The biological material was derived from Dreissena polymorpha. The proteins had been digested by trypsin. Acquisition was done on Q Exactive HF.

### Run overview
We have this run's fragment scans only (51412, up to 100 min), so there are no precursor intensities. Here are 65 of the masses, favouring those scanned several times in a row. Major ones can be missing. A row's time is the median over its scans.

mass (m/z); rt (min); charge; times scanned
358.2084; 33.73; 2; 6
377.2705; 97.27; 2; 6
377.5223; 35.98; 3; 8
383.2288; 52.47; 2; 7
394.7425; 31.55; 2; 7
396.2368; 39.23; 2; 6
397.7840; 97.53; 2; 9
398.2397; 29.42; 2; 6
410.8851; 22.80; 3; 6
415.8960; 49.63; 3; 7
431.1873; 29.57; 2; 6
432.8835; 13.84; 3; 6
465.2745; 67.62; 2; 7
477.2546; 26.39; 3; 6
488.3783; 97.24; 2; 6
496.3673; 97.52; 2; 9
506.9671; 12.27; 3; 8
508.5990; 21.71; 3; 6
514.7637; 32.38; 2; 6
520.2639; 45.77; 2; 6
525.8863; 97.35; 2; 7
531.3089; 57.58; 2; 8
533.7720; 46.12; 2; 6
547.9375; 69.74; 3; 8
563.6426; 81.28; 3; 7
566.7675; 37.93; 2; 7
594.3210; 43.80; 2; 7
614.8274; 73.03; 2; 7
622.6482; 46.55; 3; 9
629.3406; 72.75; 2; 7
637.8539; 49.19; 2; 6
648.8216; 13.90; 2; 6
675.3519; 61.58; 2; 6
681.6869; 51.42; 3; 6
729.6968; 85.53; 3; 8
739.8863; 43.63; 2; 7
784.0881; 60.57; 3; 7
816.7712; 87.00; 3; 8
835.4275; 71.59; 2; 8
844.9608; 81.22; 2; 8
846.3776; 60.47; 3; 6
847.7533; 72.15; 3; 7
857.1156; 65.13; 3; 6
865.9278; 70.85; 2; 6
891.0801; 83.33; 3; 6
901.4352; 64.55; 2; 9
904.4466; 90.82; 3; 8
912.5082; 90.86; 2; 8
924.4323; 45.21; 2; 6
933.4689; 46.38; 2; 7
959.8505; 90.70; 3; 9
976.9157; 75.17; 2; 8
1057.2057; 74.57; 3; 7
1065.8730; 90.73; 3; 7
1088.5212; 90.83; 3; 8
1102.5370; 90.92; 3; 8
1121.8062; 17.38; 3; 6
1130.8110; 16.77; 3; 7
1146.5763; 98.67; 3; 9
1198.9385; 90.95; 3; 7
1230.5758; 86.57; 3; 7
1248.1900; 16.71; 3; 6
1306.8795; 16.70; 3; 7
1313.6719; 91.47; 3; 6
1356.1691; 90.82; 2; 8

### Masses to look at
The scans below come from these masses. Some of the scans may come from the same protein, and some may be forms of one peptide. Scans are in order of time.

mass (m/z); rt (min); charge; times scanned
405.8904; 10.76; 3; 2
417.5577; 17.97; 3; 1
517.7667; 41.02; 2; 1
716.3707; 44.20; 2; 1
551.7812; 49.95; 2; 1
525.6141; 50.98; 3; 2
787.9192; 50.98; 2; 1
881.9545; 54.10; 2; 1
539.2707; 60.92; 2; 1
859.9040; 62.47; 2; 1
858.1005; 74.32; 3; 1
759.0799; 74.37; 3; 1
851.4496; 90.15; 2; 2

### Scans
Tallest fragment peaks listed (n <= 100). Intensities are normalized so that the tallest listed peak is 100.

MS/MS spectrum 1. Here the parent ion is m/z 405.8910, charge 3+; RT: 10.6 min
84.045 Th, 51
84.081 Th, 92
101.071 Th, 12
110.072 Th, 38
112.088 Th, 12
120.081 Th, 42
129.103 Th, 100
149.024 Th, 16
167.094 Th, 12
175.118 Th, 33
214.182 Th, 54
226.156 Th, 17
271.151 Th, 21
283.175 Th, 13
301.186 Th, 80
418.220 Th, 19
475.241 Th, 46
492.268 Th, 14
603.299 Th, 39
Assigned peaks: 301.186 (y3 +PGK), 271.151 (b2 +RN), 418.220 (b3 +F), 475.241 (b4 +G), 603.299 (b5 +Q), 129.103 (y1-H2O), 283.175 (y3-H2O), 84.045 (Imm-Q-NH3), 84.081 (Imm-K-NH3), 101.071 (Imm-Q), 112.088 (Imm-R-NH3), 120.081 (Imm-F)
ID: RNFGQSPKPGK
Confidence: fairly confident
Source protein: RRM domain-containing protein (DPMN_105258, A0A9D4H975)

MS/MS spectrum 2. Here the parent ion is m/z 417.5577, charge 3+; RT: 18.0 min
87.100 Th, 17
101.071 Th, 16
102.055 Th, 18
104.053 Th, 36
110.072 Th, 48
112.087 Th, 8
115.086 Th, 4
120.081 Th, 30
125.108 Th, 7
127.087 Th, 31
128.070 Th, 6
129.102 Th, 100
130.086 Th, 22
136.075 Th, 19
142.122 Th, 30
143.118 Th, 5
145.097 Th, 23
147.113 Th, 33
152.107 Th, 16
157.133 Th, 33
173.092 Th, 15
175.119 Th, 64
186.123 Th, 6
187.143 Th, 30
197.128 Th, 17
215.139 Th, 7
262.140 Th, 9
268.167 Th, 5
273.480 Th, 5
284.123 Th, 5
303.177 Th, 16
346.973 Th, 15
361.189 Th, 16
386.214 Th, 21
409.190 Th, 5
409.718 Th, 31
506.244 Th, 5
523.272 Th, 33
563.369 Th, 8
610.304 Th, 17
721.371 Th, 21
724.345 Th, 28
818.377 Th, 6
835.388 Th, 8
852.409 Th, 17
Assigned peaks: 175.119 (y1 +R), 523.272 (y4 +PNH), 262.140 (y4^2+), 610.304 (y5 +S), 724.345 (y6 +N), 852.409 (y7 +Q), 215.139 (b2 +LT), 409.190 (y3-NH3), 506.244 (y4-NH3), 835.388 (y7-NH3), 197.128 (b2-H2O), 268.167 (b3-H2O), 187.143 (a2), 101.071 (Imm-Q), 110.072 (Imm-H), 112.087 (Imm-R-NH3)
ID: LTAIQNSPNHR
Confidence: confident
Source protein: Uncharacterized protein (DPMN_120838, A0A9D4GPP2)

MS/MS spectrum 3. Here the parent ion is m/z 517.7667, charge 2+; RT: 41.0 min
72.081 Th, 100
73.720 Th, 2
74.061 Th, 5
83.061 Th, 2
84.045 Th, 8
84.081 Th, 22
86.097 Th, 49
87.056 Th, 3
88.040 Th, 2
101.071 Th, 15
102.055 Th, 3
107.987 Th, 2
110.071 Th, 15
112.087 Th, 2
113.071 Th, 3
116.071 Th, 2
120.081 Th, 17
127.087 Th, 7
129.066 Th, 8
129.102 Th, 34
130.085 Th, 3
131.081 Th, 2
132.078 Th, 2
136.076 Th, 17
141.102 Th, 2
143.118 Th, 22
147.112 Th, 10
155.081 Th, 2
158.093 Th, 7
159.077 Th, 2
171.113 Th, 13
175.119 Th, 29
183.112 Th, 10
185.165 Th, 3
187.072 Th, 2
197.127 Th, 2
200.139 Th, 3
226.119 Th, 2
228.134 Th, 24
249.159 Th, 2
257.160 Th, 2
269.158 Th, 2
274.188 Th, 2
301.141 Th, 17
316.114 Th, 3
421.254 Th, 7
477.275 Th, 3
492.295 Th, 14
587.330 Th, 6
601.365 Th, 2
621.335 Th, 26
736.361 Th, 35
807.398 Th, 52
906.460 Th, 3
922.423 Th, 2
Assigned peaks: 175.119 (y1 +R), 274.188 (y2 +V), 421.254 (y3 +F), 492.295 (y4 +A), 621.335 (y5 +E), 736.361 (y6 +D), 807.398 (y7 +A), 906.460 (y8 +V), 129.066 (b2 +GA), 228.134 (b3 +V), 158.093 (y1-NH3), 257.160 (y2-NH3), 101.071 (a2), 200.139 (a3), 143.118 (internal-AV-CO), 159.077 (internal-AD-CO), 171.113 (internal-AV), 187.072 (internal-AD), 316.114 (internal-ADE), 72.081 (Imm-V), 84.045 (Imm-E-H2O), 88.040 (Imm-D), 102.055 (Imm-E), 112.087 (Imm-R-NH3), 120.081 (Imm-F)
ID: GAVADEAFVR
Confidence: confident
Source protein: Uncharacterized protein (DPMN_051985, A0A9D4HNW0)

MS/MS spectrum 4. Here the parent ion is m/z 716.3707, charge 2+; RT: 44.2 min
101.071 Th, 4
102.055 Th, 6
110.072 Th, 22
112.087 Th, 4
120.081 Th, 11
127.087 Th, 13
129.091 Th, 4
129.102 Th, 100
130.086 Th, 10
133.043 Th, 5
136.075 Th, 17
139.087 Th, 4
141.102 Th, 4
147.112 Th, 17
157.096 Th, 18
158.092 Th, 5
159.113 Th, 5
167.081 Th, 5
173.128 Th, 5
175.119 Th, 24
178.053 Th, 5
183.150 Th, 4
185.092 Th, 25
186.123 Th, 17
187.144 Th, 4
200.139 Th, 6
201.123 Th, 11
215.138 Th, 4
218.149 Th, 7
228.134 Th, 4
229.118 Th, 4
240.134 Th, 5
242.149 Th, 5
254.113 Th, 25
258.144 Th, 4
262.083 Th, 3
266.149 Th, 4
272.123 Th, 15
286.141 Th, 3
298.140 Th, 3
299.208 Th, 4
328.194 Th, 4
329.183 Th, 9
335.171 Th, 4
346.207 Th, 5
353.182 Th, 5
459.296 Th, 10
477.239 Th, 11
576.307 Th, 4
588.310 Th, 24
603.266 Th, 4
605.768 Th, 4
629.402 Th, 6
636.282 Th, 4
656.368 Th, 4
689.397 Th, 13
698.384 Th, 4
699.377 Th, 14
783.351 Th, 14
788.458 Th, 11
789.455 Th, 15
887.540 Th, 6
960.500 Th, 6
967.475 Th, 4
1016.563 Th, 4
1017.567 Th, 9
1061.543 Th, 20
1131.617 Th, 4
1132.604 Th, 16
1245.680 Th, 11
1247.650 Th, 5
Assigned peaks: 147.112 (y1 +K), 218.149 (y2 +A), 346.207 (y3 +Q), 459.296 (y4 +I), 629.402 (y6 +GL), 960.500 (y9 +SED), 1061.543 (y10 +T), 1247.650 (y12 +SV), 185.092 (b2 +SP), 272.123 (b3 +S), 129.102 (y1-H2O), 130.086 (y1-NH3), 200.139 (y2-H2O), 201.123 (y2-NH3), 329.183 (y3-NH3), 167.081 (b2-H2O), 254.113 (b3-H2O), 353.182 (b4-H2O), 157.096 (a2), 286.141 (internal-DGL), 101.071 (Imm-Q), 102.055 (Imm-E)
ID: SPSVTSEDGLIQAK
Confidence: confident
Source protein: Uncharacterized protein (DPMN_120838, A0A9D4GPP2)

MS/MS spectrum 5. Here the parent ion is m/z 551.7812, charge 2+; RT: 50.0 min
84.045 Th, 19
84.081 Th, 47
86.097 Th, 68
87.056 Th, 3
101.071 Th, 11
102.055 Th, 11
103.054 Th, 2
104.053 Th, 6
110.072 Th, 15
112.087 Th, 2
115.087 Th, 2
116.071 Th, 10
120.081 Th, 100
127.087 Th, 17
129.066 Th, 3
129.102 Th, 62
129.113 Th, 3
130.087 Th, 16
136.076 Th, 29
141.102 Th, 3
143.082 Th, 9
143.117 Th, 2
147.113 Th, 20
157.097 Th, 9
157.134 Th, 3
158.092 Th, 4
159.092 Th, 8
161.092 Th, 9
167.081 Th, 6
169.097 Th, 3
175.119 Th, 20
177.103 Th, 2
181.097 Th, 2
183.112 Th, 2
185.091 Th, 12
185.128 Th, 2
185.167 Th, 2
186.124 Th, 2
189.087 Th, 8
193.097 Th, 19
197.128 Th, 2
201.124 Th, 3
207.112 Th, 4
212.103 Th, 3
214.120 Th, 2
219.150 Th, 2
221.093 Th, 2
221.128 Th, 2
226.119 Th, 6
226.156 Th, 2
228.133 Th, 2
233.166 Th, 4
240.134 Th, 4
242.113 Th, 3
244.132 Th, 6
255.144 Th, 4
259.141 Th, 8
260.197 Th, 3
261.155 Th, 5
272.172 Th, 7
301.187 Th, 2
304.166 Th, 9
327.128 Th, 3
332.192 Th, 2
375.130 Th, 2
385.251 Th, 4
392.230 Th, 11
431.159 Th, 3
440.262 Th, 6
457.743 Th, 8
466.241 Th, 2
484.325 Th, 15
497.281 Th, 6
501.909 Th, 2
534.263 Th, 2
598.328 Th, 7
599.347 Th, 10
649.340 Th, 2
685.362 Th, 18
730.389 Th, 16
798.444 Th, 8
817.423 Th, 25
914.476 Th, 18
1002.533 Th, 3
Assigned peaks: 175.119 (y1 +R), 272.172 (y2 +P), 385.251 (y3 +L), 484.325 (y4 +V), 599.347 (y5 +D), 730.389 (y6 +M), 817.423 (y7 +S), 914.476 (y8 +P), 457.743 (y8^2+), 189.087 (b2 +ST), 158.092 (y1-NH3), 255.144 (y2-NH3), 161.092 (a2), 431.159 (internal-PSMD), 86.097 (Imm-L/I), 104.053 (Imm-M), 112.087 (Imm-R-NH3), 129.113 (Imm-R)
ID: STPSMDVLPR
Confidence: confident
Source protein: Uncharacterized protein (DPMN_131864, A0A9D4JBJ7)

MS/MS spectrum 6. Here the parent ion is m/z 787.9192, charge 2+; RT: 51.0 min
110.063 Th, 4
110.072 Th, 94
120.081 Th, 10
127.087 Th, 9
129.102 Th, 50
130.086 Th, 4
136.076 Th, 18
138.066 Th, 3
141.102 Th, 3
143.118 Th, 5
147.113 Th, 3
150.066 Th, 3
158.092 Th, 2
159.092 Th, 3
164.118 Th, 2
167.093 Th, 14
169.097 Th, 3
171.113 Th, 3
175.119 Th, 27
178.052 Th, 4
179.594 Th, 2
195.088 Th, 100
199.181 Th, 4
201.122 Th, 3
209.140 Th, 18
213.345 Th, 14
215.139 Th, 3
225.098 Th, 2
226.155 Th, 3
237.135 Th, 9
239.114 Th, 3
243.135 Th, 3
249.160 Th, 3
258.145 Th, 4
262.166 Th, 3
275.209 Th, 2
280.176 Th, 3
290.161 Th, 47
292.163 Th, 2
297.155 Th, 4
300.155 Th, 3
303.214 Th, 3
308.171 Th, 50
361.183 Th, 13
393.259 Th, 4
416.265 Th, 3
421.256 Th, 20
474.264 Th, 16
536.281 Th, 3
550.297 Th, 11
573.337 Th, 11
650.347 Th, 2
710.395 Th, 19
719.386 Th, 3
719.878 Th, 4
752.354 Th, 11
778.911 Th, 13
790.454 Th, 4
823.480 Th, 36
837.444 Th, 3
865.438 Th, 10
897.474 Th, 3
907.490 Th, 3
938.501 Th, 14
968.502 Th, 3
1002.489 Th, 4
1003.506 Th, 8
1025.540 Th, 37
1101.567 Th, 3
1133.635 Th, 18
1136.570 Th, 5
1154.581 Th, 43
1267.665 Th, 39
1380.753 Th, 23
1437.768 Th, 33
Assigned peaks: 175.119 (y1 +R), 361.183 (y3 +GE), 474.264 (y4 +L), 573.337 (y5 +V), 710.395 (y6 +H), 823.480 (y7 +I), 938.501 (y8 +D), 1025.540 (y9 +S), 1154.581 (y10 +E), 1267.665 (y11 +L), 1380.753 (y12 +L), 1437.768 (y13 +G), 719.386 (y13^2+), 195.088 (b2 +HG), 308.171 (b3 +L), 421.256 (b4 +L), 550.297 (b5 +E), 752.354 (b7 +SD), 865.438 (b8 +I), 1002.489 (b9 +H), 1101.567 (b10 +V), 158.092 (y1-NH3), 1136.570 (y10-H2O), 290.161 (b3-H2O), 167.093 (a2), 280.176 (a3), 393.259 (a4), 837.444 (a8), 778.911 (prec-H2O^2+), 143.118 (internal-GL-CO), 171.113 (internal-GL), 209.140 (internal-HV-CO), 215.139 (internal-LE-CO), 237.135 (internal-HV), 243.135 (internal-LE), 300.155 (internal-LGE), 110.072 (Imm-H)
ID: HGLLESDIHVLGER
Confidence: confident
Source protein: Uncharacterized protein (DPMN_099622, A0A9D4R8C5)

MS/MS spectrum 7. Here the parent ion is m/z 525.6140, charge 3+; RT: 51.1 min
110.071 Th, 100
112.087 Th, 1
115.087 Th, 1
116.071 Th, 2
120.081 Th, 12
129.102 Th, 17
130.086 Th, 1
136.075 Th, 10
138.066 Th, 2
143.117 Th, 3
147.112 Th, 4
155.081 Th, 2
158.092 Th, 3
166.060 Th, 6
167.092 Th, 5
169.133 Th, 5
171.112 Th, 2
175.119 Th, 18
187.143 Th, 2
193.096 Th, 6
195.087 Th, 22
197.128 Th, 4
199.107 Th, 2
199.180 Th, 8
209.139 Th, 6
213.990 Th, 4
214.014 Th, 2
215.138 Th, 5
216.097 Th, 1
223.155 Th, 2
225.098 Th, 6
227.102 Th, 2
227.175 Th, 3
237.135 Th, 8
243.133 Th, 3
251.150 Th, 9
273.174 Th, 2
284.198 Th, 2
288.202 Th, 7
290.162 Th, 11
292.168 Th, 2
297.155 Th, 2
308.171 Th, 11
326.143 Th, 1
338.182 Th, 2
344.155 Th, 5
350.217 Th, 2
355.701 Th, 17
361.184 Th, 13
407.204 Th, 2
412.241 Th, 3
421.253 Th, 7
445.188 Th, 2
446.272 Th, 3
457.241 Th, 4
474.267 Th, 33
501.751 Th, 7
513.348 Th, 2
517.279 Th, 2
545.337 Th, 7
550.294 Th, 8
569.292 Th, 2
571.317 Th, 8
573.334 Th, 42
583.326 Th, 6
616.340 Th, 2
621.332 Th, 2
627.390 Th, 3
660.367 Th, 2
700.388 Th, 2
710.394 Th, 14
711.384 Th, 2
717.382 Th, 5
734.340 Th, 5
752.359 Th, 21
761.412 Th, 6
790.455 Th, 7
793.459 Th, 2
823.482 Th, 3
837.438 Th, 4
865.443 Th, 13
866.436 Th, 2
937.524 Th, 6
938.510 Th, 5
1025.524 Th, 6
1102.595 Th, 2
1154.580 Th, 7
Same neutral mass as scan 6, at another charge and at about the same time. Recurring here: scan 6's y3, y4, y5, y6, y7, y8, y9 and y10.
Assigned peaks: 175.119 (y1 +R), 361.184 (y3 +GE), 474.267 (y4 +L), 573.334 (y5 +V), 710.394 (y6 +H), 355.701 (y6^2+), 823.482 (y7 +I), 412.241 (y7^2+), 938.510 (y8 +D), 1025.524 (y9 +S), 1154.580 (y10 +E), 195.087 (b2 +HG), 308.171 (b3 +L), 421.253 (b4 +L), 550.294 (b5 +E), 752.359 (b7 +SD), 865.443 (b8 +I), 501.751 (b9^2+ +H), 158.092 (y1-NH3), 344.155 (y3-NH3), 457.241 (y4-NH3), 290.162 (b3-H2O), 734.340 (b7-H2O), 167.092 (a2), 143.117 (internal-GL-CO), 171.112 (internal-GL), 199.180 (internal-LL-CO), 209.139 (internal-HV-CO), 223.155 (internal-IH-CO), 227.175 (internal-LL), 237.135 (internal-HV), 243.133 (internal-LE), 251.150 (internal-IH), 284.198 (internal-GLL), 350.217 (internal-IHV), 110.071 (Imm-H), 112.087 (Imm-R-NH3)
ID: HGLLESDIHVLGER
Confidence: confident
Source protein: Uncharacterized protein (DPMN_099622, A0A9D4R8C5)
Likely interfering peptide: LTEKDLLTDIREK, 3+, precursor 525.30. Ions: 147.112 (y1), 215.138 (b2), 545.337 (y4), 660.367 (y5), 700.388 (b6), 761.412 (y6)

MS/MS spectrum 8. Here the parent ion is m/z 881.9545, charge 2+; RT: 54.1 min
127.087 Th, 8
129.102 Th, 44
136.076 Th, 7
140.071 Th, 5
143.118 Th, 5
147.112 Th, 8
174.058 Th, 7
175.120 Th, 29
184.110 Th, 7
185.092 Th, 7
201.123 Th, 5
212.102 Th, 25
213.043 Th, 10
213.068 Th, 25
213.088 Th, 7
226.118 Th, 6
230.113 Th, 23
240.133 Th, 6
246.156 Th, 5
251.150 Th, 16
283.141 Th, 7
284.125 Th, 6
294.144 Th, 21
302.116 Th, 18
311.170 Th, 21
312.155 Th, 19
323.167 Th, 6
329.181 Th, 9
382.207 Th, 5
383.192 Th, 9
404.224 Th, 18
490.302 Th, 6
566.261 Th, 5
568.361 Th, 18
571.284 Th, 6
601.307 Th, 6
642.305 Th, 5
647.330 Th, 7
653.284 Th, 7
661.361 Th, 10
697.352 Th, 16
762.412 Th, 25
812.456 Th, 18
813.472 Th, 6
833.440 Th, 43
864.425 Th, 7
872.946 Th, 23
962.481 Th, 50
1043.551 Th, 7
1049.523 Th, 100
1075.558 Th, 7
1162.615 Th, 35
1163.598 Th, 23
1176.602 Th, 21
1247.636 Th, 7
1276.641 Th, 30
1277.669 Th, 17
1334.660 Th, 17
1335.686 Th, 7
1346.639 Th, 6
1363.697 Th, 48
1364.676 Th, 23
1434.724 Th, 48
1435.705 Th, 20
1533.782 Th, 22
Assigned peaks: 175.120 (y1 +R), 246.156 (y2 +A), 404.224 (y4 +SA), 661.361 (y7 +SAV), 762.412 (y8 +T), 833.440 (y9 +A), 962.481 (y10 +E), 1049.523 (y11 +S), 1162.615 (y12 +L), 1276.641 (y13 +N), 1363.697 (y14 +S), 1434.724 (y15 +A), 1533.782 (y16 +V), 230.113 (b2 +QT), 329.181 (b3 +V), 1346.639 (y14-NH3), 212.102 (b2-H2O), 213.088 (b2-NH3), 311.170 (b3-H2O), 312.155 (b3-NH3), 382.207 (b4-H2O), 383.192 (b4-NH3), 697.352 (b7-NH3), 872.946 (prec-H2O^2+), 201.123 (internal-TV)
ID: QTVASNLSEATSAVSAAR
Confidence: confident
Source protein: F-ATPase delta subunit (DPMN_057212, A0A9D4CUV5)

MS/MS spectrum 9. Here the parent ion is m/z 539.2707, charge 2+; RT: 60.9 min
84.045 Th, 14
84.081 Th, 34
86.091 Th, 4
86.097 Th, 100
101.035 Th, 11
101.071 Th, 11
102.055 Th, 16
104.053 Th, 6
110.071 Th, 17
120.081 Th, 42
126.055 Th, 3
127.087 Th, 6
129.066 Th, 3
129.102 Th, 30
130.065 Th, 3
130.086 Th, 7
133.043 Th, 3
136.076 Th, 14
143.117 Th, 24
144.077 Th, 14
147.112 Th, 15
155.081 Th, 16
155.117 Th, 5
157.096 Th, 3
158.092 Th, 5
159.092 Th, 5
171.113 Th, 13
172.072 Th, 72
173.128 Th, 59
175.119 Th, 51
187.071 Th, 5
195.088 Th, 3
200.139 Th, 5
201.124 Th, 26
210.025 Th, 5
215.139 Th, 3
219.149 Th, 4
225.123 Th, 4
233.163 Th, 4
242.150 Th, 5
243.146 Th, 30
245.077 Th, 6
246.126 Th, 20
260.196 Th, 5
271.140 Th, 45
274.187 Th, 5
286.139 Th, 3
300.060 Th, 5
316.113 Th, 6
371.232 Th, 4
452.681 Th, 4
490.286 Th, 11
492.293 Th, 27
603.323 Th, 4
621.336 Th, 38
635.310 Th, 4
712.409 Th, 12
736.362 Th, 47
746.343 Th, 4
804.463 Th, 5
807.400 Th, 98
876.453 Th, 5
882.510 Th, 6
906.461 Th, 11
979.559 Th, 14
Relative to scan 3, the neutral mass is about 43.01 Da heavier. The peaks in common include scan 3's y1, y2, y4, y5, y6, y7 and y8. Moved by the same mass: that scan's b2 to 172.072, b3 to 271.140.
Assigned peaks: 175.119 (y1 +R), 274.187 (y2 +V), 492.293 (y4 +AF), 621.336 (y5 +E), 736.362 (y6 +D), 807.400 (y7 +A), 906.461 (y8 +V), 101.035 (b1 +(carb)-G), 172.072 (b2 +A), 271.140 (b3 +V), 158.092 (y1-NH3), 603.323 (y5-H2O), 144.077 (a2), 243.146 (a3), 143.117 (internal-AV-CO), 171.113 (internal-AV), 187.071 (internal-AD), 242.150 (internal-AVA), 245.077 (internal-DE), 286.139 (internal-VAD), 316.113 (internal-ADE), 84.045 (Imm-E-H2O), 102.055 (Imm-E), 120.081 (Imm-F)
ID: (carb)-GAVADEAFVR
Confidence: fairly confident
Source protein: Uncharacterized protein (DPMN_051985, A0A9D4HNW0)

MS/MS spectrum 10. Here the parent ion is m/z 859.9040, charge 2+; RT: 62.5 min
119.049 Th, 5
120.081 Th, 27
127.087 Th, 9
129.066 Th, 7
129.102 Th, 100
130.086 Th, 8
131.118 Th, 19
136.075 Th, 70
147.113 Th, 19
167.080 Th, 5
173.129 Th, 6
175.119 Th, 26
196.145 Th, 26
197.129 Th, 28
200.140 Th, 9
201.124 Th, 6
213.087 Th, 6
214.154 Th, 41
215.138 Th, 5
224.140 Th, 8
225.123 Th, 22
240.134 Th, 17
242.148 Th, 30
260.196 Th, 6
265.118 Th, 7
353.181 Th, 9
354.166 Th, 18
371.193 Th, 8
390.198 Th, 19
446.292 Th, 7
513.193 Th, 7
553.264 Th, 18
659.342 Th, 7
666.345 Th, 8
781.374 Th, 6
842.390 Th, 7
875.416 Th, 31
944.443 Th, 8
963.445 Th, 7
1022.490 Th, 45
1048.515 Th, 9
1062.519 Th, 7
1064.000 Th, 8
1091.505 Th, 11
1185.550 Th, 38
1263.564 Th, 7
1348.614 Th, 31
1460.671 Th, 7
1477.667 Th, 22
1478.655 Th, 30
Assigned peaks: 175.119 (y1 +R), 659.342 (y5), 875.416 (y7 +SE), 1022.490 (y8 +F), 1185.550 (y9 +Y), 1348.614 (y10 +Y), 1477.667 (y11 +E), 242.148 (b2 +QI), 371.193 (b3 +E), 224.140 (b2-H2O), 225.123 (b2-NH3), 353.181 (b3-H2O), 354.166 (b3-NH3), 214.154 (a2), 120.081 (Imm-F), 136.075 (Imm-Y)
ID: QIEYYFSEENLQR
Confidence: confident
Source protein: HTH La-type RNA-binding domain-containing protein (DPMN_108670, A0A9D4QLF6)

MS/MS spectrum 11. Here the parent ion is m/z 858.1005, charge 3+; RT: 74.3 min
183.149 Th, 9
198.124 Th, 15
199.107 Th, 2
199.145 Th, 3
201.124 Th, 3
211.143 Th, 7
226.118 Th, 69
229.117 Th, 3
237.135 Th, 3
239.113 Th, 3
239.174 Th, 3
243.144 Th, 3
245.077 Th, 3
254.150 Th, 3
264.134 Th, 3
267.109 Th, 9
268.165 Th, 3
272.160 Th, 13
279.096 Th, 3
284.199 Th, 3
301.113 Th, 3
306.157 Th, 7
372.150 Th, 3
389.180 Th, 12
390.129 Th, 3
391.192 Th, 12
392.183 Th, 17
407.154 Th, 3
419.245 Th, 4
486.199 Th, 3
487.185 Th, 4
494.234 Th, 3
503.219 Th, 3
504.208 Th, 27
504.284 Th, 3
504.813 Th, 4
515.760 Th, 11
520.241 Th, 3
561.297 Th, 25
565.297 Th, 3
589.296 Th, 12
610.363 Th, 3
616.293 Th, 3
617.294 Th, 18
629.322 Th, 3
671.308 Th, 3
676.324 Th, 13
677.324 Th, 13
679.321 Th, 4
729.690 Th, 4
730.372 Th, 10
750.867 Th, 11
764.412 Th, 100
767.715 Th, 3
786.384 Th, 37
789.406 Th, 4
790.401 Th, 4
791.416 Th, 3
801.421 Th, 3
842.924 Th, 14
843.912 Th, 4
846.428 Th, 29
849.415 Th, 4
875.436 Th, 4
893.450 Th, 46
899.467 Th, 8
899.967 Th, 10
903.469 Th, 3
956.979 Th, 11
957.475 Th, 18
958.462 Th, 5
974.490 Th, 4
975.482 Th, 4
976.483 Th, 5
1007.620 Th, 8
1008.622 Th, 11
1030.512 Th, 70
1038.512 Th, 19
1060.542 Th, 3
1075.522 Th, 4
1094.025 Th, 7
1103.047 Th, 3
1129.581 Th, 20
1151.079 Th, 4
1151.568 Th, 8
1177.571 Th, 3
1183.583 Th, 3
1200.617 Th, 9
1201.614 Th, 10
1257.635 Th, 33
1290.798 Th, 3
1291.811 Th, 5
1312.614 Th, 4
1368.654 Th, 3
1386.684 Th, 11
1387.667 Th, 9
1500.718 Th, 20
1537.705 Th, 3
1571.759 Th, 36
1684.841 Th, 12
Assigned peaks: 306.157 (y2 +MR), 419.245 (y3 +I), 764.412 (y6 +PTF), 893.450 (y7 +E), 1030.512 (y8 +H), 515.760 (y8^2+), 1129.581 (y9 +V), 565.297 (y9^2+), 1200.617 (y10 +A), 1257.635 (y11 +G), 629.322 (y11^2+), 1386.684 (y12 +E), 1500.718 (y13 +N), 750.867 (y13^2+), 1571.759 (y14 +A), 786.384 (y14^2+), 1684.841 (y15 +I), 842.924 (y15^2+), 899.467 (y16^2+ +L), 956.979 (y17^2+ +D), 1038.512 (y18^2+ +Y), 1151.079 (y20^2+ +PQ), 767.715 (y20^3+), 272.160 (b3 +GIT), 875.436 (y7-H2O), 1183.583 (y10-NH3), 1094.025 (y19-NH3^2+), 254.150 (b3-H2O), 198.124 (internal-PQ-CO), 199.107 (internal-TP), 201.124 (internal-DL-CO), 226.118 (internal-PQ), 229.117 (internal-DL), 237.135 (internal-VH), 239.113 (internal-HE-CO), 267.109 (internal-HE), 279.096 (internal-YD), 301.113 (internal-NEG), 372.150 (internal-ANEG), 389.180 (internal-PQY), 392.183 (internal-YDL), 407.154 (internal-QYD), 504.208 (internal-PQYD), 520.241 (internal-QYDL), 617.294 (internal-PQYDL), 730.372 (internal-PQYDLI), 899.967 (y16^2+ M+1), 957.475 (y17^2+ M+1), 1201.614 (y10 M+1)
ID: GITPQYDLIANEGAVHEPTFIMR
Confidence: confident
Source protein: DRBM domain-containing protein (DPMN_064715, A0A9D4CCQ2)

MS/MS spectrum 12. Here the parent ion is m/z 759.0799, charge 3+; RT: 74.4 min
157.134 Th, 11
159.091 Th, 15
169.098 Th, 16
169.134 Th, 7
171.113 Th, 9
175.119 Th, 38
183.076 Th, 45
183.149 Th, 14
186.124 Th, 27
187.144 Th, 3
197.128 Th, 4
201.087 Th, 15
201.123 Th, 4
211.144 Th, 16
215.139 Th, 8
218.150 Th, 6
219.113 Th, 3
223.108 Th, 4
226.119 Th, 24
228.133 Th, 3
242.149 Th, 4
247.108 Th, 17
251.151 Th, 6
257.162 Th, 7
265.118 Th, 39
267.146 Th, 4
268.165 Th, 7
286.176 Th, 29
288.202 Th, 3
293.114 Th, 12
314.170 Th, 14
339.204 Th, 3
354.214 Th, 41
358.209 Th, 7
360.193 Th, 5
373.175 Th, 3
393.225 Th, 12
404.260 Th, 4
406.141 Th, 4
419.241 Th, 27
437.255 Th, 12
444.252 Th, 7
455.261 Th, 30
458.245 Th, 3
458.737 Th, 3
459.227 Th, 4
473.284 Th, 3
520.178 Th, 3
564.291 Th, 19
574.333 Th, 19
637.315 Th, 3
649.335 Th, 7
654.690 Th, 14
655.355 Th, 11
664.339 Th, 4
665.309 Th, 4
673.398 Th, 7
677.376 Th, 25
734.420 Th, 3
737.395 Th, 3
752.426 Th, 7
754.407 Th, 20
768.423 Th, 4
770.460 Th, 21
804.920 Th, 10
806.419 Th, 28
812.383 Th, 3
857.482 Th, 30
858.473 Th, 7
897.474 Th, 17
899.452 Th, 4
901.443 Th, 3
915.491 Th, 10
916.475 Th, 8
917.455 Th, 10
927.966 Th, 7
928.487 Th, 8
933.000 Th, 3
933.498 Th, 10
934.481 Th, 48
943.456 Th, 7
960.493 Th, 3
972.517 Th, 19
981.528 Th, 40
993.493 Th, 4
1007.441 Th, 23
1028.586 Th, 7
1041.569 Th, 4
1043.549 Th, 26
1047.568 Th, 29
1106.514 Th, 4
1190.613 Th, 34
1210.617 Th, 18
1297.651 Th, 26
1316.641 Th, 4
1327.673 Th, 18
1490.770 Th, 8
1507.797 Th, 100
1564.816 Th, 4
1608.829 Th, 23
Assigned peaks: 175.119 (y1 +R), 404.260 (y3 +TK), 564.291 (y4 +C(cam)), 677.376 (y5 +L), 806.419 (y6 +E), 934.481 (y7 +Q), 1047.568 (y8 +L), 1210.617 (y9 +Y), 1297.651 (y10 +S), 649.335 (y10^2+), 1507.797 (y12 +PI), 754.407 (y12^2+), 1608.829 (y13 +T), 804.920 (y13^2+), 897.474 (y15^2+ +GK), 933.000 (y16^2+ +A), 981.528 (y17^2+ +P), 654.690 (y17^3+), 201.087 (b2 +(ac)-SA), 314.170 (b3 +I), 768.423 (b8), 916.475 (y7-H2O), 917.455 (y7-NH3), 458.737 (y7-H2O^2+), 459.227 (y7-NH3^2+), 1490.770 (y12-NH3), 972.517 (y17-H2O^2+), 183.076 (b2-H2O), 927.966 (b17-NH3^2+), 286.176 (a3), 169.098 (internal-PA), 183.149 (internal-IP-CO), 186.124 (internal-GK), 201.123 (internal-IS), 211.144 (internal-IP), 226.119 (internal-PAG), 242.149 (internal-LQ), 257.162 (internal-AGK), 339.204 (internal-IPAG), 354.214 (internal-PAGK), 358.209 (internal-AGKT), 455.261 (internal-PAGKT)
ID: (ac)-SAIPAGKTPISYLQELC(cam)TKR
Confidence: fairly confident
Source protein: DRBM domain-containing protein (DPMN_064715, A0A9D4CCQ2)
Likely interfering peptide: EYMGGWNLHFADSPVTINAR, 3+, precursor 760.03. Ions: 293.114 (b2), 473.284 (y4), 574.333 (y5), 673.398 (y6), 857.482 (y8), 1043.549 (y10), 1190.613 (y11), 1327.673 (y12)

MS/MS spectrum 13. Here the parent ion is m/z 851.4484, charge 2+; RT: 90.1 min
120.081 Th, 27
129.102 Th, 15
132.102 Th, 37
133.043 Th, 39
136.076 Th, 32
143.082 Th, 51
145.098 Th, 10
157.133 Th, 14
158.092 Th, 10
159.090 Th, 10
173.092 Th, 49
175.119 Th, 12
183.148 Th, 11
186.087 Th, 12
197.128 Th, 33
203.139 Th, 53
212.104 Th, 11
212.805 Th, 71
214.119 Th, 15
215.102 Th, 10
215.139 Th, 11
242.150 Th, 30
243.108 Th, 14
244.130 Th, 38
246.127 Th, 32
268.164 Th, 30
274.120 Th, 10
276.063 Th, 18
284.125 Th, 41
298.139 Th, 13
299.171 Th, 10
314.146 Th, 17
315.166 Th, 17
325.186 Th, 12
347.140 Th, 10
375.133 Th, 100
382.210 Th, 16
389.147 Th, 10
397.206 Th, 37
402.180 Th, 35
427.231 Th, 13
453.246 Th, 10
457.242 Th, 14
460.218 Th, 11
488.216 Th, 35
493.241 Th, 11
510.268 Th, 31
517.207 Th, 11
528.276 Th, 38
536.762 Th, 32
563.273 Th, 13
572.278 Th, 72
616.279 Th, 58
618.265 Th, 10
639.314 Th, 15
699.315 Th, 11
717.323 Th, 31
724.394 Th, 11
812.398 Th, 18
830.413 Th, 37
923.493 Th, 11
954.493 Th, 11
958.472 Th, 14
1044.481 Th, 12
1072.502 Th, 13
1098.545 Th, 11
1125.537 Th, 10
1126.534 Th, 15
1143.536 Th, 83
Assigned peaks: 132.102 (y1 +L), 203.139 (y2 +A), 215.102 (b2 +VD), 375.133 (b3 +C(cam)), 488.216 (b4 +L), 616.279 (b5 +Q), 717.323 (b6 +T), 830.413 (b7 +L), 958.472 (b8 +Q), 1072.502 (b9 +N), 1143.536 (b10 +A), 699.315 (b6-H2O), 812.398 (b7-H2O), 1125.537 (b10-H2O), 1126.534 (b10-NH3), 347.140 (a3), 460.218 (a4), 214.119 (internal-AAA), 244.130 (internal-TAA), 299.171 (internal-NAL), 314.146 (internal-QNA), 315.166 (internal-TAAA), 389.147 (internal-DC(cam)L), 402.180 (internal-C(cam)LQ), 427.231 (internal-LQNA), 457.242 (internal-TLQN), 517.207 (internal-DC(cam)LQ), 133.043 (Imm-C(cam))
ID: VDC(cam)LQTLQNALTAAAL
Confidence: confident
Source protein: F-ATPase delta subunit (DPMN_057212, A0A9D4CUV5)

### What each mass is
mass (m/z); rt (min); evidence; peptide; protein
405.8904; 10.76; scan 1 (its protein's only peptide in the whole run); RNFGQSPKPGK; RRM domain-containing protein (A0A9D4H975) (rests on one peptide)
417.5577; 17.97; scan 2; LTAIQNSPNHR; Uncharacterized protein (A0A9D4GPP2)
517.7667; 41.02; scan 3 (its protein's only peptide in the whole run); GAVADEAFVR; Uncharacterized protein (A0A9D4HNW0) (rests on one peptide)
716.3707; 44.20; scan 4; SPSVTSEDGLIQAK; Uncharacterized protein (A0A9D4GPP2)
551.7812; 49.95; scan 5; STPSMDVLPR; Uncharacterized protein (A0A9D4JBJ7)
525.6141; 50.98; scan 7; HGLLESDIHVLGER; Uncharacterized protein (A0A9D4R8C5)
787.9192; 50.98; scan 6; HGLLESDIHVLGER; Uncharacterized protein (A0A9D4R8C5)
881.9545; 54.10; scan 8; QTVASNLSEATSAVSAAR; F-ATPase delta subunit (A0A9D4CUV5)
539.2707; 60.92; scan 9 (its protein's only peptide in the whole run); (carb)-GAVADEAFVR; Uncharacterized protein (A0A9D4HNW0) (rests on one peptide)
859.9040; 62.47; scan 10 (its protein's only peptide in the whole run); QIEYYFSEENLQR; HTH La-type RNA-binding domain-containing protein (A0A9D4QLF6) (rests on one peptide)
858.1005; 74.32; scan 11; GITPQYDLIANEGAVHEPTFIMR; DRBM domain-containing protein (A0A9D4CCQ2)
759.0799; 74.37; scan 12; (ac)-SAIPAGKTPISYLQELC(cam)TKR; DRBM domain-containing protein (A0A9D4CCQ2)
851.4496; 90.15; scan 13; VDC(cam)LQTLQNALTAAAL; F-ATPase delta subunit (A0A9D4CUV5)

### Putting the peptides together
- Scans 2 and 4: 2 peptides of Uncharacterized protein (DPMN_120838, A0A9D4GPP2). These scans cover residues 25-35 and 70-83 of its 193 residues.
- Scans 8 and 13: 2 peptides of F-ATPase delta subunit (DPMN_057212, A0A9D4CUV5). These scans cover residues 129-146 and 158-173 of its 173 residues.
- Scans 11 and 12: 2 peptides of DRBM domain-containing protein (DPMN_064715, A0A9D4CCQ2). These scans cover residues 2-44 of its 323 residues.